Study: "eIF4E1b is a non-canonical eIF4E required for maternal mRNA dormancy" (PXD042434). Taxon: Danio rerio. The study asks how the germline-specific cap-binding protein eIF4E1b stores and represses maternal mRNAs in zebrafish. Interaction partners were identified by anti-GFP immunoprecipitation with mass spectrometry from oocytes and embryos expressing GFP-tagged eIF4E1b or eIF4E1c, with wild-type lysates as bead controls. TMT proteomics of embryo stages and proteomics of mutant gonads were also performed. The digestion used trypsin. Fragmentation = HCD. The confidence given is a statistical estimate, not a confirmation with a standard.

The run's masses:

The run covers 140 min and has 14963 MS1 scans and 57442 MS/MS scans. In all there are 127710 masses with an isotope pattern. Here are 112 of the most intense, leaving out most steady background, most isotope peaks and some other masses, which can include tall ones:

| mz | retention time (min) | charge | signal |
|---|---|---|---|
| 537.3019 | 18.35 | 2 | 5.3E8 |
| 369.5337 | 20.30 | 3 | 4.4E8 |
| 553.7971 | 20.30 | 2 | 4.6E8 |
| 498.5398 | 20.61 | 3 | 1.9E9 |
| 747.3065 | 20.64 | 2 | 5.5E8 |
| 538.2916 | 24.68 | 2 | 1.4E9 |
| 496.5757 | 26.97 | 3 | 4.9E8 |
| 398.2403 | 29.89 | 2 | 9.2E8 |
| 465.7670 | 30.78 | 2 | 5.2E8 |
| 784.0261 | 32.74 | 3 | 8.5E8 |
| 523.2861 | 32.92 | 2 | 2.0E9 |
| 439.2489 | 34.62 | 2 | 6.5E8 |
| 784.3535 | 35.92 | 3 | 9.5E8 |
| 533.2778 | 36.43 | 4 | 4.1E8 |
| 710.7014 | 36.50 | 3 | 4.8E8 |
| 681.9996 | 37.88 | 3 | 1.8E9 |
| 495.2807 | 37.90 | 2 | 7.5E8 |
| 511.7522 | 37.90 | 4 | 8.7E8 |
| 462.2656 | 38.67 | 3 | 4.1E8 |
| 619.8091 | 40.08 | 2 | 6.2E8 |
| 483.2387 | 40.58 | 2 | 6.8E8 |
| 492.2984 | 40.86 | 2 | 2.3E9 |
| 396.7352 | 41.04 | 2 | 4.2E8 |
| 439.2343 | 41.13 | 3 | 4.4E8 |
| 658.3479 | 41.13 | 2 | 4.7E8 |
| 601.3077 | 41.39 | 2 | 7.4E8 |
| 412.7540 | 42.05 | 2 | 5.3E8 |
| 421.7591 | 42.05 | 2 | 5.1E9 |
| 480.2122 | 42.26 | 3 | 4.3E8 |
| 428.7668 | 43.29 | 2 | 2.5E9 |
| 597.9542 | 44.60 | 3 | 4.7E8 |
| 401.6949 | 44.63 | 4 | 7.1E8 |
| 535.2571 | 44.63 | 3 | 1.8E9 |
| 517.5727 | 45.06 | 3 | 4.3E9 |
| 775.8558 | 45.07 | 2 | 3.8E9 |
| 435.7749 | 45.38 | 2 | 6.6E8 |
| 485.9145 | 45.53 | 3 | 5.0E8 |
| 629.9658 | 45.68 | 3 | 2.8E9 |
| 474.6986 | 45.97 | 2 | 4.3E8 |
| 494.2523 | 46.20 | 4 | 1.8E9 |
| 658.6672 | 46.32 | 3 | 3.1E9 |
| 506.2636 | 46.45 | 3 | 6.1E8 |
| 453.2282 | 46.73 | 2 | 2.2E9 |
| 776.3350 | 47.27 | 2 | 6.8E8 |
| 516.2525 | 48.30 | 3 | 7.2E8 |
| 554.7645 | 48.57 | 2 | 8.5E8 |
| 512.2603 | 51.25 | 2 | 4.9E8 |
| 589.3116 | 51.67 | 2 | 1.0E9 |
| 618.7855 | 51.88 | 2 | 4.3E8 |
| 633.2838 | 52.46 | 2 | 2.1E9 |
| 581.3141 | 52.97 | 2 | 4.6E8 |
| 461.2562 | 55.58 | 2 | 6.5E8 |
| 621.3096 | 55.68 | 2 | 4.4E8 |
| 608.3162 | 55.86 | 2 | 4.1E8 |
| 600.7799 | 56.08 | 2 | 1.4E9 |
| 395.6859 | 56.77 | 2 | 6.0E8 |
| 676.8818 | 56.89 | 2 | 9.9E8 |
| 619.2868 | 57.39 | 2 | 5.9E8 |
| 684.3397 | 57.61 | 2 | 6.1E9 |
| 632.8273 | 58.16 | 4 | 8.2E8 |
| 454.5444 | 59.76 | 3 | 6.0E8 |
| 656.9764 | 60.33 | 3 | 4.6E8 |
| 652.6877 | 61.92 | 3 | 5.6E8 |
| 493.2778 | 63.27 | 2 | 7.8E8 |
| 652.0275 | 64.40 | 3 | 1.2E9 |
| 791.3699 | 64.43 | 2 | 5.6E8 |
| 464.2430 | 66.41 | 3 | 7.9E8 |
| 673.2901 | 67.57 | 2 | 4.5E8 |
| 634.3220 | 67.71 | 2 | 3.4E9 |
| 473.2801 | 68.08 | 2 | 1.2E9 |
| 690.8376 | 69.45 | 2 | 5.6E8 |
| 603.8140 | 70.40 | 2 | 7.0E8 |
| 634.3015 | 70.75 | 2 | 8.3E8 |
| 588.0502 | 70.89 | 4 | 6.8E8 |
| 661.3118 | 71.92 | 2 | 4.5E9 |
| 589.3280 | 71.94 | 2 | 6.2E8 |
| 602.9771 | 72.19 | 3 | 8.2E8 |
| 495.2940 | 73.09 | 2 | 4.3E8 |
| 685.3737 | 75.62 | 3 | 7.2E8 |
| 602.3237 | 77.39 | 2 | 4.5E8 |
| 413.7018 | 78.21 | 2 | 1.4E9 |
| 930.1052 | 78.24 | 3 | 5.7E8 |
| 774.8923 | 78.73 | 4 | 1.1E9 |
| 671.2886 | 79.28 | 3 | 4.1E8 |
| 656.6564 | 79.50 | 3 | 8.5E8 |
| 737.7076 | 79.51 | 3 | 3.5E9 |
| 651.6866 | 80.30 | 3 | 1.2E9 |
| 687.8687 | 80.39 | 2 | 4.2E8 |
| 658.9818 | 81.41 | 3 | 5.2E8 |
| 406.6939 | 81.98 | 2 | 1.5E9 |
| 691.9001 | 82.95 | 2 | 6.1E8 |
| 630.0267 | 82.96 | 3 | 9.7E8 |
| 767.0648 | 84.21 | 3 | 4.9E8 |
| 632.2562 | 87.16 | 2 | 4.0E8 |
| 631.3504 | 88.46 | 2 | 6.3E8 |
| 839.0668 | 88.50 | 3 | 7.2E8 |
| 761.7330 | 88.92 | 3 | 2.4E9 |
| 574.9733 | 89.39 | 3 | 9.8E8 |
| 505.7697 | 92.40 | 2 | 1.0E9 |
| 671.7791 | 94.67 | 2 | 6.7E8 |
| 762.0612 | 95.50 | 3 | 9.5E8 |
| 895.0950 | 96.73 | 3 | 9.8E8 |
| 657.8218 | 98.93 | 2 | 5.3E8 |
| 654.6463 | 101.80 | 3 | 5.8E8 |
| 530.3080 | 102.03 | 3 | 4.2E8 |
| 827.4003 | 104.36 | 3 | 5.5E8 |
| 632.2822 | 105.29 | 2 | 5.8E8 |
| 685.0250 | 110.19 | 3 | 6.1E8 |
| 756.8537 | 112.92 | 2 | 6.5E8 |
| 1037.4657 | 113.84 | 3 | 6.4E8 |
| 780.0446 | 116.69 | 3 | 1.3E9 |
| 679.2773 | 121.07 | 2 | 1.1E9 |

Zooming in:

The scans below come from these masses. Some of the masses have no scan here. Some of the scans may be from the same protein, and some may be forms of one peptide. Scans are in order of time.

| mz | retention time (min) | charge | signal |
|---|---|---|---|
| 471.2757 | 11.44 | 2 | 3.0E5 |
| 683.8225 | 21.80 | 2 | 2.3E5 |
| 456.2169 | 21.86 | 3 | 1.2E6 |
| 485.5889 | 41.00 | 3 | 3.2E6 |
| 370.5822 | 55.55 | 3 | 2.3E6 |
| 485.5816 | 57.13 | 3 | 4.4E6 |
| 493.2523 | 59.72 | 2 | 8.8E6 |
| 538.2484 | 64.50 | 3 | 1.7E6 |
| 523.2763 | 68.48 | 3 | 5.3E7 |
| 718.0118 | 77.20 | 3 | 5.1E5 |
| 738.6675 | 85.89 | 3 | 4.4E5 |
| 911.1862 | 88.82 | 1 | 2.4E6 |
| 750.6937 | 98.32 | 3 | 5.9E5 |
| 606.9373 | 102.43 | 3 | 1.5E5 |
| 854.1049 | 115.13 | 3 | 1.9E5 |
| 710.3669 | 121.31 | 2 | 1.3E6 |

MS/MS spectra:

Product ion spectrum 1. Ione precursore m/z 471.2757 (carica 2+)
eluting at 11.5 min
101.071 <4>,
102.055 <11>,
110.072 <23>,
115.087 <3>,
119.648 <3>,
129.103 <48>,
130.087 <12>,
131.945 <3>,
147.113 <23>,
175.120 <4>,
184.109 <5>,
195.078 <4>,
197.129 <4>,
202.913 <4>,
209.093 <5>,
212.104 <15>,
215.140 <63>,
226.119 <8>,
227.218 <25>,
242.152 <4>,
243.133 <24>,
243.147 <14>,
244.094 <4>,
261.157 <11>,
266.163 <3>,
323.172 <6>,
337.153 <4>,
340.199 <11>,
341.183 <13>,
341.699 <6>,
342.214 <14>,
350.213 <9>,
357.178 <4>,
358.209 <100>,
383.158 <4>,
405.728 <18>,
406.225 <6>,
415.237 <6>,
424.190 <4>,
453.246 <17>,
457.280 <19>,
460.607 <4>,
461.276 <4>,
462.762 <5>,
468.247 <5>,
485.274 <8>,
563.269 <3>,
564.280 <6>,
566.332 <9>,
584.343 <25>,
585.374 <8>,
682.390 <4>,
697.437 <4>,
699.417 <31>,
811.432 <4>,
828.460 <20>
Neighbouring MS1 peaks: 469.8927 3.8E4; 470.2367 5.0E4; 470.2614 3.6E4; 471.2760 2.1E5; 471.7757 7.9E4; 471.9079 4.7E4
Proposed peptide: LENKVPNK
Probability: 99%
Next best: none
From: Cytochrome c oxidase subunit 7A2, mitochondrial (cox7a2a, Q504B4)
Fragment matches: 102.055 E immonium, 129.103 y1-18, 130.087 y1-17, 147.113 y1, 184.109 int. PN-28, 197.129 int. VP, 212.104 int. PN, 215.140 a2, 243.133 b2, 243.147 y2-18, 244.094 int. EN, 261.157 y2, 340.199 y3-18, 341.183 y3-17, 341.699 y6-17^2+, 342.214 int. NKV, 350.213 y6^2+, 357.178 b3, 358.209 y3, 405.728 y7-18^2+, 406.225 y7-17^2+, 457.280 y4, 462.762 precursor-17^2+, 468.247 b4-17, 485.274 b4, 566.332 b5-18, 584.343 b5, 585.374 y5, 682.390 y6-17, 699.417 y6, 811.432 y7-17, 828.460 y7

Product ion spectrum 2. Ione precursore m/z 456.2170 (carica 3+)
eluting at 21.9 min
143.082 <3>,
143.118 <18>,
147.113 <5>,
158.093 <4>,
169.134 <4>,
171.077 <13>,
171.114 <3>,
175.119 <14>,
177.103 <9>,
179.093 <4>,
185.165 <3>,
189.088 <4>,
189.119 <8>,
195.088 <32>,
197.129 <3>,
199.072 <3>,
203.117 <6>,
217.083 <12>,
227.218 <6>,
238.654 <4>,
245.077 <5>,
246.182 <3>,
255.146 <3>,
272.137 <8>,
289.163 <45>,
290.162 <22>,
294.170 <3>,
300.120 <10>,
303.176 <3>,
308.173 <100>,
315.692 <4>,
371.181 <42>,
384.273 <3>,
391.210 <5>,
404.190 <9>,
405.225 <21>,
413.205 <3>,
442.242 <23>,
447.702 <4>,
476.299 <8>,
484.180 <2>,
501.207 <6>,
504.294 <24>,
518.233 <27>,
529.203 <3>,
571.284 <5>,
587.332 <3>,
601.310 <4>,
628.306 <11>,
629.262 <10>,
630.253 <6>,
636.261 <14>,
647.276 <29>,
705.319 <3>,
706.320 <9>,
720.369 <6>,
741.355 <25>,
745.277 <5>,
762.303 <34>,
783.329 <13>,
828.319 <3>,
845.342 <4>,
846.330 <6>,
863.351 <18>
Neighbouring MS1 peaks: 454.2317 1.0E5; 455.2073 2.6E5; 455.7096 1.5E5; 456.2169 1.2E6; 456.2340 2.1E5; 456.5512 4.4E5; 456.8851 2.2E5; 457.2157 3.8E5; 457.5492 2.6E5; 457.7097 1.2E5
Proposed peptide: HGIPVTDENDNR
Probability: 99%
Next best: none
From: Sidoreflexin (sfxn1, Q6DC00)
Fragment matches: 143.118 int. GI-28, 158.093 y1-17, 169.134 int. PV-28, 171.114 int. GI, 175.119 y1, 189.088 int. TD-28, 195.088 b2, 197.129 int. PV, 199.072 int. TD-18, 203.117 b4^2+, 217.083 int. TD, 245.077 int. DE, 272.137 y2-17, 289.163 y2, 290.162 b3-18, 294.170 b6-18^2+, 303.176 b6^2+, 308.173 b3, 404.190 y3, 405.225 b4, 413.205 int. PVTD, 476.299 a5, 501.207 y4-17, 504.294 b5, 518.233 y4, 587.332 b6-18, 629.262 y5-18, 630.253 y5-17, 647.276 y5, 720.369 b7, 745.277 y6-17, 762.303 y6, 845.342 y7-18, 846.330 y7-17, 863.351 y7

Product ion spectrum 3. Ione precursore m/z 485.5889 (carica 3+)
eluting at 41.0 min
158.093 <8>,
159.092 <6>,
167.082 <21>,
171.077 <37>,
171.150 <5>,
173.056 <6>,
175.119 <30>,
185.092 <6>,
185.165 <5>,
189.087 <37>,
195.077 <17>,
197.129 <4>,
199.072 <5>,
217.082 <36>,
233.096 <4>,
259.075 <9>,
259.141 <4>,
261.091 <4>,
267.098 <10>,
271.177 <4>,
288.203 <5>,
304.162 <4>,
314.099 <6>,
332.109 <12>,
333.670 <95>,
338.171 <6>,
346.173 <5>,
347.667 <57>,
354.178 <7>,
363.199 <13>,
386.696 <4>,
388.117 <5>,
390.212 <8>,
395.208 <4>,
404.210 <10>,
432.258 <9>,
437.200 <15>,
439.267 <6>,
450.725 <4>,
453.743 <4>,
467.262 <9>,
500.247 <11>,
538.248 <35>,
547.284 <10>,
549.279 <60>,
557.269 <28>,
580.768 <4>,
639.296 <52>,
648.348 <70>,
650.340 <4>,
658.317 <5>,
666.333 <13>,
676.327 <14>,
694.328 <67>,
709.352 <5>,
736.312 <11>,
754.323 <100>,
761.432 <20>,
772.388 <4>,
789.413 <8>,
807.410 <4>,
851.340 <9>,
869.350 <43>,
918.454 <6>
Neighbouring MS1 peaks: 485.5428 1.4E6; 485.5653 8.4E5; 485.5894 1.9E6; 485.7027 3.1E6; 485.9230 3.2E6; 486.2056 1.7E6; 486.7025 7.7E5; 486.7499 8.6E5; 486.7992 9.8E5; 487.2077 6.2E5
Proposed peptide: LRDDGHIVWSTR
Probability: 99%
Next best: none
From: Trifunctional purine biosynthetic protein adenosine-3 isoform X1 (gart, A0AC58JEW7)
Fragment matches: 158.093 y1-17, 159.092 W immonium, 175.119 y1, 259.141 y2-17, 346.173 y3-17, 347.667 b6^2+, 363.199 y3, 395.208 b7-18^2+, 404.210 b7^2+, 453.743 b8^2+, 500.247 b4, 549.279 y4, 557.269 b5, 648.348 y5, 666.333 a6, 694.328 b6, 761.432 y6, 807.410 b7
Further peaks fit a co-eluting peptide: EM(ox)EMELEDERK [z=3] - 432.258 y3, 547.284 y4, 676.327 y5, 789.413 y6, 918.454 y7

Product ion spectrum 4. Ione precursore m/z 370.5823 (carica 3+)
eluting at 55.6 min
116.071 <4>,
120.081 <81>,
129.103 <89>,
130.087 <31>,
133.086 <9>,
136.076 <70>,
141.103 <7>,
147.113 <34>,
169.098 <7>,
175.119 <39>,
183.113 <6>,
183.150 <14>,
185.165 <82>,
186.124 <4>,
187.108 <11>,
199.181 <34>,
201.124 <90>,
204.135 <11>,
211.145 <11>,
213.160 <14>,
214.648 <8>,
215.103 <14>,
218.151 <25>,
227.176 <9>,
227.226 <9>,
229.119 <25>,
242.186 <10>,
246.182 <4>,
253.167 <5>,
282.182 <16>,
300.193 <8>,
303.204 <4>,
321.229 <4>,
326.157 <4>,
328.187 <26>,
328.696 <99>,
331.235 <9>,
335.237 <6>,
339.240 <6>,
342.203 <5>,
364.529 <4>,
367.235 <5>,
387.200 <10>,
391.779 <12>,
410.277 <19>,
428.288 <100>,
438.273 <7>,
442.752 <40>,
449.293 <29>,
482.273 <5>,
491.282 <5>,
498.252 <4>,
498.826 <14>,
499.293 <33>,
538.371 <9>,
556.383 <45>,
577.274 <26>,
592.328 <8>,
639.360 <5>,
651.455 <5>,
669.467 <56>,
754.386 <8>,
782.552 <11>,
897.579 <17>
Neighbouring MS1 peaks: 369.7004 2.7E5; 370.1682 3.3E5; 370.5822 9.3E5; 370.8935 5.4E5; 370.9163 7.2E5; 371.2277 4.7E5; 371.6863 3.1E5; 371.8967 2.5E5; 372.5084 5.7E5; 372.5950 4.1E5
Proposed peptide: LVDIIKPLAK
Probability: 99%
Next best: none
From: Trifunctional purine biosynthetic protein adenosine-3 isoform X1 (gart, A0AC58JEW7)
Fragment matches: 129.103 y1-18, 130.087 y1-17, 147.113 y1, 183.150 int. PL-28, 185.165 a2, 187.108 int. VD-28, 199.181 int. II-28, 201.124 y2-17, 211.145 int. PL, 213.160 b2, 214.648 y4^2+, 215.103 int. VD, 218.151 y2, 227.176 int. II, 229.119 int. DI, 242.186 int. IK, 282.182 int. PLA, 300.193 a3, 328.187 b3, 331.235 y3, 335.237 y6^2+, 339.240 int. IKP, 342.203 int. DII, 391.779 y7^2+, 410.277 y4-18, 428.288 y4, 449.293 y8^2+, 498.826 y9^2+, 556.383 y5, 669.467 y6, 782.552 y7, 897.579 y8

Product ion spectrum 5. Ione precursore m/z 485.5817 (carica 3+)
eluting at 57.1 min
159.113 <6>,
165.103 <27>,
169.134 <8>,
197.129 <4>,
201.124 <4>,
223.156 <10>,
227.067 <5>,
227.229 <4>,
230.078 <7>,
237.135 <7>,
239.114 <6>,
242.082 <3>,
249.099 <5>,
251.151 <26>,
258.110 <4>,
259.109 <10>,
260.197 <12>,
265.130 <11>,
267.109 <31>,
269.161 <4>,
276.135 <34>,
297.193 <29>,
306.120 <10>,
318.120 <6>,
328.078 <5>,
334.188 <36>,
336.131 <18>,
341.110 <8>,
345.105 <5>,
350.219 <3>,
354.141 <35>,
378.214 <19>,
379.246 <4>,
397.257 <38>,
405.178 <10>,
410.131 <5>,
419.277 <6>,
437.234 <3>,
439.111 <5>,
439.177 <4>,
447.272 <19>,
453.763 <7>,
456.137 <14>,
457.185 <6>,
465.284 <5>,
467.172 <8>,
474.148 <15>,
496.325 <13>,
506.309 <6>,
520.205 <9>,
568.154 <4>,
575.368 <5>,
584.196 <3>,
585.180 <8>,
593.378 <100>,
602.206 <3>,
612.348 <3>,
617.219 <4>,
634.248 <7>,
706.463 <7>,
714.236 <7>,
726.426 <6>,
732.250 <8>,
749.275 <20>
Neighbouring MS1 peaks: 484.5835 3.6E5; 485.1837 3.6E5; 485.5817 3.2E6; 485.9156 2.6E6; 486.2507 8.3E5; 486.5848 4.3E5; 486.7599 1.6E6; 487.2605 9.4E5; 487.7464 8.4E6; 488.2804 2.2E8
Proposed peptide: FQEDNDLPVHLK
Probability: 99%
Next best: none
From: Cytochrome c oxidase subunit 7A2, mitochondrial (cox7a2a, Q504B4)
Fragment matches: 259.109 b2-17, 260.197 y2, 276.135 b2, 297.193 y5^2+, 334.188 int. PVH, 345.105 int. DND, 350.219 int. VHL, 379.246 y3-18, 397.257 y3, 405.178 b3, 447.272 int. LPVH, 474.148 int. EDND, 496.325 y4, 520.205 b4, 593.378 y5, 617.219 b5-17, 634.248 b5, 706.463 y6, 732.250 b6-17, 749.275 b6

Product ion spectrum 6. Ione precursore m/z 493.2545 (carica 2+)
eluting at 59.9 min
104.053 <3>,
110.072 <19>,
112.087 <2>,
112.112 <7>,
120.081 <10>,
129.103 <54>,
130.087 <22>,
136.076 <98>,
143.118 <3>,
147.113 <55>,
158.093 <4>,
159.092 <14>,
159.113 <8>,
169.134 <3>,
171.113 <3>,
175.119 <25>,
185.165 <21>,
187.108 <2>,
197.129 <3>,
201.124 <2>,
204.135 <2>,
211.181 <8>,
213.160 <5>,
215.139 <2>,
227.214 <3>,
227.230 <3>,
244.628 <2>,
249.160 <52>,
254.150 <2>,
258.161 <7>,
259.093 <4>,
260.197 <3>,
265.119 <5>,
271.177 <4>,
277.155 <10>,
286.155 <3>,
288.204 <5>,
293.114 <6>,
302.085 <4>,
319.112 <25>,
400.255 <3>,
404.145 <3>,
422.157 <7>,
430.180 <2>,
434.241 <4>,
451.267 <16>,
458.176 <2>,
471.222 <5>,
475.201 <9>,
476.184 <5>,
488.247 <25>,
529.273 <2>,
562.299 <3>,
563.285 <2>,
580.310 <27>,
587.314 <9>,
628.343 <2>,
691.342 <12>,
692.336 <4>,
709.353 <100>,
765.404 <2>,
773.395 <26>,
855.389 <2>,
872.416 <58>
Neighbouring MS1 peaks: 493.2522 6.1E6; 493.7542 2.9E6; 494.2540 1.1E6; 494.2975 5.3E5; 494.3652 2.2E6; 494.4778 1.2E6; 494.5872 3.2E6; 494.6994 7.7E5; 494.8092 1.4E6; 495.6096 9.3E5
Proposed peptide: LYEEYLR
Probability: 99%
Next best: none
From: Si:ch211-11k18.4 (si:ch211-11k18.4, E7F0T8)
Fragment matches: 112.087 R-17 immonium, 136.076 Y immonium, 158.093 y1-17, 175.119 y1, 249.160 a2, 259.093 int. EE, 265.119 int. YE-28, 271.177 y2-17, 277.155 b2, 288.204 y2, 293.114 int. YE, 404.145 int. YEE-18, 422.157 int. YEE, 434.241 y3-17, 451.267 y3, 562.299 y4-18, 563.285 y4-17, 580.310 y4, 691.342 y5-18, 709.353 y5, 855.389 y6-17, 872.416 y6

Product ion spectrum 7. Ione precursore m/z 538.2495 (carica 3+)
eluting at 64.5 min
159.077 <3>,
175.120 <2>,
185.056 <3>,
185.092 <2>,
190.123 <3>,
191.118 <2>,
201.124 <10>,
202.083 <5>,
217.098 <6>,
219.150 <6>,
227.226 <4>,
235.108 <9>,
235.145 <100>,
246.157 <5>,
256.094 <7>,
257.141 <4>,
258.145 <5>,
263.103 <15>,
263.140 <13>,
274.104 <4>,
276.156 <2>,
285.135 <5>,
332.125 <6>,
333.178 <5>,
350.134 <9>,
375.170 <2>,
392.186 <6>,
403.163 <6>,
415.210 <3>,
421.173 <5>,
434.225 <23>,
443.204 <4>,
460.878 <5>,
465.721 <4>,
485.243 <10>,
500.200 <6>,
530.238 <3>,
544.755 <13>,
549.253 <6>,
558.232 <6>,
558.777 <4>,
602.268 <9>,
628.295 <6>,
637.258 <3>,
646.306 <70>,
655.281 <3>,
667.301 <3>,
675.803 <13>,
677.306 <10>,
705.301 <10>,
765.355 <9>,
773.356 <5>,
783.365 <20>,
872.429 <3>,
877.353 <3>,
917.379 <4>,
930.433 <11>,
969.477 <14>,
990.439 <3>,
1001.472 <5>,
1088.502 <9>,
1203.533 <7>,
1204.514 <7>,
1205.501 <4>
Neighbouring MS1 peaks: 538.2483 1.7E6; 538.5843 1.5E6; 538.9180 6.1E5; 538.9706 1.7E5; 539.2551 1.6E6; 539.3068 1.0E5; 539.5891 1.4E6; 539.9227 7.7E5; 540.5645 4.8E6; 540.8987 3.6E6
Proposed peptide: YVFDSAFHPDTGEK
Probability: 99%
Next best: none
From: Sidoreflexin (sfxn1, Q6DC00)
Fragment matches: 159.077 int. SA, 235.108 int. FD-28, 235.145 a2, 256.094 int. DSA-18, 257.141 int. FH-28, 258.145 y2-18, 263.103 int. FD, 263.140 b2, 274.104 int. DSA, 276.156 y2, 285.135 int. FH, 332.125 int. FDS-18, 333.178 y3, 350.134 int. FDS, 392.186 y7^2+, 421.173 int. FDSA, 434.225 y4, 443.204 int. SAFH, 465.721 y8^2+, 500.200 int. PDTGE, 544.755 y10^2+, 549.253 y5, 602.268 y11^2+, 628.295 y6-18, 646.306 y6, 675.803 y12^2+, 765.355 y7-18, 783.365 y7, 930.433 y8, 1001.472 y9, 1088.502 y10, 1203.533 y11

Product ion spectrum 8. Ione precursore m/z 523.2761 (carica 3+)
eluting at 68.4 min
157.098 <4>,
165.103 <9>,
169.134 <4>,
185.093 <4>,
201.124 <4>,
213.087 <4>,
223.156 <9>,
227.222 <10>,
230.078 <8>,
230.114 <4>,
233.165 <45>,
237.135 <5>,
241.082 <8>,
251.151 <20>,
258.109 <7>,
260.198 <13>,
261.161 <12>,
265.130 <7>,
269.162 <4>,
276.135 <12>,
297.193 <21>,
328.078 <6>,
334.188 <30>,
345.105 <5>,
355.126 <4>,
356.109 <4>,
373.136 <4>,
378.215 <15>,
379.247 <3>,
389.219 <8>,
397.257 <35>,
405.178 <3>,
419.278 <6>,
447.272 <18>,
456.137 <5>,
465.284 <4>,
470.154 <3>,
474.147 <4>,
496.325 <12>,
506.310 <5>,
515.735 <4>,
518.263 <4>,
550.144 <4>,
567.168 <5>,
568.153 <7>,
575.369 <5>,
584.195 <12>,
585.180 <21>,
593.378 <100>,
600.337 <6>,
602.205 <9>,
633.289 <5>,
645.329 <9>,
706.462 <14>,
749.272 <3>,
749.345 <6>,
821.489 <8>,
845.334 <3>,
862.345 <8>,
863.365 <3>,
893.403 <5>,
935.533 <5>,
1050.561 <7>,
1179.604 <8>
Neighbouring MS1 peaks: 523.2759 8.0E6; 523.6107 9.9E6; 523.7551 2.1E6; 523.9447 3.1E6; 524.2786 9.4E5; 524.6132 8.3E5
Against scan 5, this peptide measures about 113.08 Da heavier. The peaks in common include scan 5's y2, y3, y4, y5, y5^2+ and y6. Moved by the same mass: that scan's b2 to 389.219 (b3 here), b3 to 518.263 (b4 here), b4 to 633.289 (b5 here).
Proposed peptide: LFQEDNDLPVHLK
Probability: 99%
Next best: none
From: Cytochrome c oxidase subunit 7A2, mitochondrial (cox7a2a, Q504B4)
Fragment matches: 223.156 int. HL-28, 230.078 int. DN, 230.114 int. QE-28, 233.165 a2, 237.135 int. VH, 251.151 int. HL, 258.109 int. QE, 260.198 y2, 261.161 b2, 276.135 int. FQ, 297.193 y5^2+, 334.188 int. PVH, 345.105 int. DND, 355.126 int. QED-18, 373.136 int. QED, 379.247 y3-18, 389.219 b3, 397.257 y3, 405.178 int. FQE, 447.272 int. LPVH, 474.147 int. EDND, 496.325 y4, 518.263 b4, 593.378 y5, 633.289 b5, 645.329 y11-18^2+, 706.462 y6, 821.489 y7, 845.334 b7-17, 935.533 y8, 1050.561 y9, 1179.604 y10

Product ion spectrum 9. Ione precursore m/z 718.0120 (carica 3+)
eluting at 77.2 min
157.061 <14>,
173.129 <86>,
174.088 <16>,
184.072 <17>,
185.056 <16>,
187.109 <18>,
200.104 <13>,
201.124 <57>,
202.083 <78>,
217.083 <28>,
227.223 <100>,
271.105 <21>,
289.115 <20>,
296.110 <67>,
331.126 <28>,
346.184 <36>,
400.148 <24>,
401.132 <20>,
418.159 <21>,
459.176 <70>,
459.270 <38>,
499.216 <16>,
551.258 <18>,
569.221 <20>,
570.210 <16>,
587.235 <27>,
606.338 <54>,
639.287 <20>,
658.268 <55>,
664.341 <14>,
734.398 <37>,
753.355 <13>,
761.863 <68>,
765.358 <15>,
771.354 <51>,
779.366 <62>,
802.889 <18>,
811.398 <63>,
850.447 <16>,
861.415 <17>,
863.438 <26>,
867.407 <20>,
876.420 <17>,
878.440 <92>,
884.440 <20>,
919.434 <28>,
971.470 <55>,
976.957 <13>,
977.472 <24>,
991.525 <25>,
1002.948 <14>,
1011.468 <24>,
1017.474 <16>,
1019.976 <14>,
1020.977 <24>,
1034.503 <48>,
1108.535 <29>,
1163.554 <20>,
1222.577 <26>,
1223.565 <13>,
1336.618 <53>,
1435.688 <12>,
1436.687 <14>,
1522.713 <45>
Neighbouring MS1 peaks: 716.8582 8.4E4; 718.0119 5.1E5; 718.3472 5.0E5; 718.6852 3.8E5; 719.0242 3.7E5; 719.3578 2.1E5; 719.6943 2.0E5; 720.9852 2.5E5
Proposed peptide: ISNSEVSVNNHSILAQYC[+45.9877]K
Probability: 90%
Next best: none
From: a variant or close relative of Trifunctional purine biosynthetic protein adenosine-3 isoform X1 (gart, A0AC58JEW7)
Fragment matches: 173.129 a2, 174.088 int. SN-28, 184.072 int. SN-18, 187.109 int. VS, 200.104 int. AQ, 201.124 b2, 202.083 int. SN, 217.083 int. SE, 271.105 int. SNS-18, 289.115 int. SNS, 296.110 y2, 331.126 int. NSE, 418.159 int. SNSE, 459.176 y3, 569.221 y4-18, 570.210 y4-17, 587.235 y4, 658.268 y5, 753.355 y13-17^2+, 761.863 y13^2+, 771.354 y6, 802.889 y14-17^2+, 811.398 y14^2+, 867.407 y7-17, 884.440 y7, 919.434 y16^2+, 971.470 y8, 1011.468 y18-17^2+, 1019.976 y18^2+, 1108.535 y9, 1163.554 b11-18, 1222.577 y10, 1336.618 y11, 1435.688 y12, 1436.687 y12 iso1, 1522.713 y13

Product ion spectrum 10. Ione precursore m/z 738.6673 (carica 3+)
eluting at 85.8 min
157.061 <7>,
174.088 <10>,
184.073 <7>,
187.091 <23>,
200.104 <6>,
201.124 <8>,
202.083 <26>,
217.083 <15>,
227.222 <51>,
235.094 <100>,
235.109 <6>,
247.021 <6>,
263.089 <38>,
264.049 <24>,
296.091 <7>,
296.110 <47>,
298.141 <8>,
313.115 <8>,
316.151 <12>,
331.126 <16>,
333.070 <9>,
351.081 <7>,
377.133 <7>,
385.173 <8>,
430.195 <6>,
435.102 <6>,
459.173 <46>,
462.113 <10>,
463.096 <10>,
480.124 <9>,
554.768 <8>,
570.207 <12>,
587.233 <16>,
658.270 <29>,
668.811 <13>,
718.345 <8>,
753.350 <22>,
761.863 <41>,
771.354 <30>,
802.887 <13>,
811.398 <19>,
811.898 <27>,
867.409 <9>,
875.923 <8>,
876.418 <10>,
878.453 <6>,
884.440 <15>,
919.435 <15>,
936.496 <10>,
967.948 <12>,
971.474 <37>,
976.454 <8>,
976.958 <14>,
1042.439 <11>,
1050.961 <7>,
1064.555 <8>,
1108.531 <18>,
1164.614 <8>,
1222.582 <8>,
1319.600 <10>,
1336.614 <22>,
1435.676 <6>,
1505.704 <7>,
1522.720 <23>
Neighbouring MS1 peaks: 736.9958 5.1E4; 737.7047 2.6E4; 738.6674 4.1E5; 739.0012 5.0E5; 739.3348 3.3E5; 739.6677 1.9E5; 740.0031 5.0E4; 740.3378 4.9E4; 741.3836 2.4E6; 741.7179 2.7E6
Proposed peptide: IC[+45.9877]NSEVSVNNHSILAQYC[+45.9877]K
Probability: 90%
Next best: none
From: Trifunctional purine biosynthetic protein adenosine-3 isoform X1 (gart, A0AC58JEW7)
Fragment matches: 174.088 int. NS-28, 184.073 int. NS-18, 200.104 int. AQ, 201.124 int. SI, 202.083 int. NS, 217.083 int. SE, 235.094 a2, 263.089 b2, 264.049 int. C[+45.9877]N, 296.110 y2, 298.141 int. SEV-18, 313.115 int. NSE-18, 316.151 int. SEV, 331.126 int. NSE, 333.070 int. C[+45.9877]NS-18, 351.081 int. C[+45.9877]NS, 377.133 b3, 430.195 int. NSEV, 459.173 y3, 480.124 int. C[+45.9877]NSE, 554.768 y9^2+, 570.207 y4-17, 587.233 y4, 658.270 y5, 668.811 y11^2+, 718.345 y12^2+, 753.350 y13-17^2+, 761.863 y13^2+, 771.354 y6, 802.887 y14-17^2+, 811.398 y14^2+, 811.898 y14^2+ iso1, 867.409 y7-17, 875.923 y15^2+, 876.418 y15^2+ iso1, 884.440 y7, 919.435 y16^2+, 967.948 y17-17^2+, 971.474 y8, 976.454 y17^2+, 976.958 y17^2+ iso1, 1042.439 y18-17^2+, 1050.961 y18^2+, 1108.531 y9, 1222.582 y10, 1319.600 y11-17, 1336.614 y11, 1435.676 y12, 1505.704 y13-17, 1522.720 y13

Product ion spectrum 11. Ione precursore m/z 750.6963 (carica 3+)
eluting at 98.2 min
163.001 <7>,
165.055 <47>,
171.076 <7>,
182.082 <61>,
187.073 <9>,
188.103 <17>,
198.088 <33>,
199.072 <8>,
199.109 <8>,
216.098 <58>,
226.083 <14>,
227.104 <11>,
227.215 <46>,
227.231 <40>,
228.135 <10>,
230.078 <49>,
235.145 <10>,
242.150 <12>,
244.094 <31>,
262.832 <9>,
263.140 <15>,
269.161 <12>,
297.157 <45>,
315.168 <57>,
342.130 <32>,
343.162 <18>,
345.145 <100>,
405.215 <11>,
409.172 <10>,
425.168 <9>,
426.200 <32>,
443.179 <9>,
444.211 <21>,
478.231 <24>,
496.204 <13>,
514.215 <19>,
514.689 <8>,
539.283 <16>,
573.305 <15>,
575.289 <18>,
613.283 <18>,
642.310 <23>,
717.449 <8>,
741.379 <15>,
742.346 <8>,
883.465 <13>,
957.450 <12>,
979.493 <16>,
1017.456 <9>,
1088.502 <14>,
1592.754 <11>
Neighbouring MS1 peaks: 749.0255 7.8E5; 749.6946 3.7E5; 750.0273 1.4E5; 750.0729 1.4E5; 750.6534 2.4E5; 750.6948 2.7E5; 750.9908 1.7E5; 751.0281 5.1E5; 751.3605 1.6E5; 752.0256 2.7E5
Proposed peptide: no peptide assigned

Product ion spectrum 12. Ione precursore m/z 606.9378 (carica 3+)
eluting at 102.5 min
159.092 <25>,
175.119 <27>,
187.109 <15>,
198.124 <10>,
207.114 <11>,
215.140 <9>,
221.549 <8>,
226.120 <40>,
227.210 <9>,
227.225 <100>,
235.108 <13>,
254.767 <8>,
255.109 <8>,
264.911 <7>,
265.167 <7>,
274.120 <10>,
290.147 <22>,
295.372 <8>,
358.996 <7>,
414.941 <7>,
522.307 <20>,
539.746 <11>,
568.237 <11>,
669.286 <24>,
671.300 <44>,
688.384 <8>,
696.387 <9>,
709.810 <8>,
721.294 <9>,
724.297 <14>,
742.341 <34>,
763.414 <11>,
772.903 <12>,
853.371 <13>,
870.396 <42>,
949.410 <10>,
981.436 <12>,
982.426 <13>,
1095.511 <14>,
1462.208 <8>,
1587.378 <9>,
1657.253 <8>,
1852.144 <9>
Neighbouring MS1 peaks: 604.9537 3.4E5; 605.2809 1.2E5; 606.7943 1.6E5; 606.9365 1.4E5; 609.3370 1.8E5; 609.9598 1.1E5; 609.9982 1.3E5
Proposed peptide: WSSFTDPQQAC[+45.9877]AYIR
Probability: 90%
Next best: none
From: Trifunctional purine biosynthetic protein adenosine-3 isoform X1 (gart, A0AC58JEW7)
Fragment matches: 159.092 W immonium, 175.119 y1, 274.120 b2, 522.307 y4, 539.746 y9-17^2+, 671.300 y5, 724.297 b6, 742.341 y6, 853.371 y7-17, 870.396 y7, 949.410 b8, 981.436 y8-17, 1095.511 y9

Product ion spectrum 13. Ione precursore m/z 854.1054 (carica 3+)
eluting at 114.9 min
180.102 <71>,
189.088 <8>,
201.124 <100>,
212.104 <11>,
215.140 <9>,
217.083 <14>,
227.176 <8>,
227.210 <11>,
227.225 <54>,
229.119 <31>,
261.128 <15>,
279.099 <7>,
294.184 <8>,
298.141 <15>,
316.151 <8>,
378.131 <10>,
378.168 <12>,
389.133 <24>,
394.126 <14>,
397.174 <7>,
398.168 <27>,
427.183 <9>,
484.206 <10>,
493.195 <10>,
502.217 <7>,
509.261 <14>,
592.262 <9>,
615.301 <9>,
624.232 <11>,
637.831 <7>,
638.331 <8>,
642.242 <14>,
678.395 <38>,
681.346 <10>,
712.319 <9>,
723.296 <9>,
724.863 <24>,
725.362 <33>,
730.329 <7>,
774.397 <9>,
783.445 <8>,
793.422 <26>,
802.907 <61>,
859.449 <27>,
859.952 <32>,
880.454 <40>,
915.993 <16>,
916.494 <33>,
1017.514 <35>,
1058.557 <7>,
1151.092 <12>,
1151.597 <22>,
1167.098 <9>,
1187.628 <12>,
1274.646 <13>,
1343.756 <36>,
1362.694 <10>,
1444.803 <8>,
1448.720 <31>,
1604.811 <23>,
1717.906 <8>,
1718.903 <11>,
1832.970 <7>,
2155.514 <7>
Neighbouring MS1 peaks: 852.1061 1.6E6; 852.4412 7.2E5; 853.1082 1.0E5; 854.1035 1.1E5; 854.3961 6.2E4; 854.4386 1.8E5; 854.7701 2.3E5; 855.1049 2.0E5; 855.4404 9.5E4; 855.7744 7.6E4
Proposed peptide: DISEGDLLLGVSSSGIHSN(deam)GFSLVR
Probability: 98%
Next best: none
From: Trifunctional purine biosynthetic protein adenosine-3 isoform X1 (gart, A0AC58JEW7)
Fragment matches: 189.088 int. SE-28, 201.124 a2, 217.083 int. SE, 227.176 int. LL, 229.119 b2, 298.141 b3-18, 316.151 b3, 389.133 int. SEGD, 427.183 b4-18, 484.206 b5-18, 502.217 b5, 509.261 y9^2+, 637.831 y12^2+, 638.331 y12^2+ iso1, 678.395 y6, 681.346 y13^2+, 712.319 b7-18, 724.863 y14^2+, 725.362 y14^2+ iso1, 730.329 b7, 774.397 y15^2+, 793.422 y7, 802.907 y16^2+, 859.449 y17^2+, 859.952 y17^2+ iso1, 880.454 y8, 915.993 y18^2+, 916.494 y18^2+ iso1, 1017.514 y9, 1058.557 y21^2+, 1187.628 y11, 1274.646 y12, 1448.720 y14, 1604.811 y16, 1717.906 y17, 1718.903 y17 iso1

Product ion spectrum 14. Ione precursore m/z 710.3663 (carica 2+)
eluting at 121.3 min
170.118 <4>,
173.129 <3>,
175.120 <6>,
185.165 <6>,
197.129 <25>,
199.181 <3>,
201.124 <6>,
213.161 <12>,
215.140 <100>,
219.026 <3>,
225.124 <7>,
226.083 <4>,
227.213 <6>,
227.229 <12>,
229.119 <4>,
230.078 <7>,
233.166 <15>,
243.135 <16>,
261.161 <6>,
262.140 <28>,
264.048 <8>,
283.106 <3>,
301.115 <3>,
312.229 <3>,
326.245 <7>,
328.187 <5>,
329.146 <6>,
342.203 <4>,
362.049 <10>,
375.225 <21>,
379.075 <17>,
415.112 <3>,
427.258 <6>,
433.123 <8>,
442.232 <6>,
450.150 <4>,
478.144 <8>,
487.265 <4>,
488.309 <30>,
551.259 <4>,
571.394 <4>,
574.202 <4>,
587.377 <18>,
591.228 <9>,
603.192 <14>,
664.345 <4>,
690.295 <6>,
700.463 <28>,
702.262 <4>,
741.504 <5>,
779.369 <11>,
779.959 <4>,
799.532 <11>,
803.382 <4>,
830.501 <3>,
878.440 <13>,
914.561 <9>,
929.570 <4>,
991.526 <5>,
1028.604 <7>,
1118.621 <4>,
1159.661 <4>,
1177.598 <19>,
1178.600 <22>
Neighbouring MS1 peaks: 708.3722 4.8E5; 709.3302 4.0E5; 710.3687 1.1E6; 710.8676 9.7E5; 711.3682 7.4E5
Proposed peptide: EIC[+45.9877]NDVLVLLDK
Probability: 90%
Next best: none
From: Tyrosine 3-monooxygenase/tryptophan 5-monooxygenase activation protein, beta polypeptide like (ywhabl, Q6PC82)
Fragment matches: 185.165 int. VL-28, 201.124 int. LD-28, 213.161 int. VL, 215.140 a2, 225.124 b2-18, 229.119 int. LD, 230.078 int. ND, 243.135 b2, 262.140 y2, 264.048 int. C[+45.9877]N, 312.229 int. VLV, 326.245 int. LVL, 328.187 int. DVL, 329.146 int. NDV, 342.203 int. LLD, 375.225 y3, 379.075 int. C[+45.9877]ND, 427.258 int. DVLV, 442.232 int. NDVL, 478.144 int. C[+45.9877]NDV, 488.309 y4, 587.377 y5, 603.192 b5-18, 700.463 y6, 702.262 b6-18, 799.532 y7, 914.561 y8, 1028.604 y9, 1177.598 y10, 1178.600 y10 iso1

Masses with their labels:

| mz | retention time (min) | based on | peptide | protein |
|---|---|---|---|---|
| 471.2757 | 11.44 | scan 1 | LENKVPNK | cox7a2a |
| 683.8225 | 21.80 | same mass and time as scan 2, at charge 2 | HGIPVTDENDNR | sfxn1 |
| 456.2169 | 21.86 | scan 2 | HGIPVTDENDNR | sfxn1 |
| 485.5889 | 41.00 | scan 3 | LRDDGHIVWSTR | gart |
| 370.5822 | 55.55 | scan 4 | LVDIIKPLAK | gart |
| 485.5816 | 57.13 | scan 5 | FQEDNDLPVHLK | cox7a2a |
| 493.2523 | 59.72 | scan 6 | LYEEYLR | si:ch211-11k18.4 |
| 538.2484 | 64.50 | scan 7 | YVFDSAFHPDTGEK | sfxn1 |
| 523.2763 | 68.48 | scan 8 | LFQEDNDLPVHLK | cox7a2a |
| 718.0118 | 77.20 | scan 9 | ISNSEVSVNNHSILAQYC[+45.9877]K | a variant or close relative of gart |
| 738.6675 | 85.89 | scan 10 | IC[+45.9877]NSEVSVNNHSILAQYC[+45.9877]K | gart |
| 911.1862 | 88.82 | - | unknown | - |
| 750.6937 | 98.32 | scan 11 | unknown | - |
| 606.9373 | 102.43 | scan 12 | WSSFTDPQQAC[+45.9877]AYIR | gart |
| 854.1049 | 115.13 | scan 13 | DISEGDLLLGVSSSGIHSN(deam)GFSLVR | gart |
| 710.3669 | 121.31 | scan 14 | EIC[+45.9877]NDVLVLLDK | ywhabl |

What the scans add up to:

- Scans 1, 5 and 8: 3 peptides of Cytochrome c oxidase subunit 7A2, mitochondrial (cox7a2a, Q504B4). These scans cover residues 24-31 and 34-46 of its 83 residues.
- Scans 2 and 7: 2 peptides of Sidoreflexin (sfxn1, Q6DC00). These scans cover residues 73-86 and 203-214 of its 322 residues.
- Scans 3, 4, 9, 10, 12 and 13: 6 peptides of Trifunctional purine biosynthetic protein adenosine-3 isoform X1 (gart, A0AC58JEW7) or of its close relatives.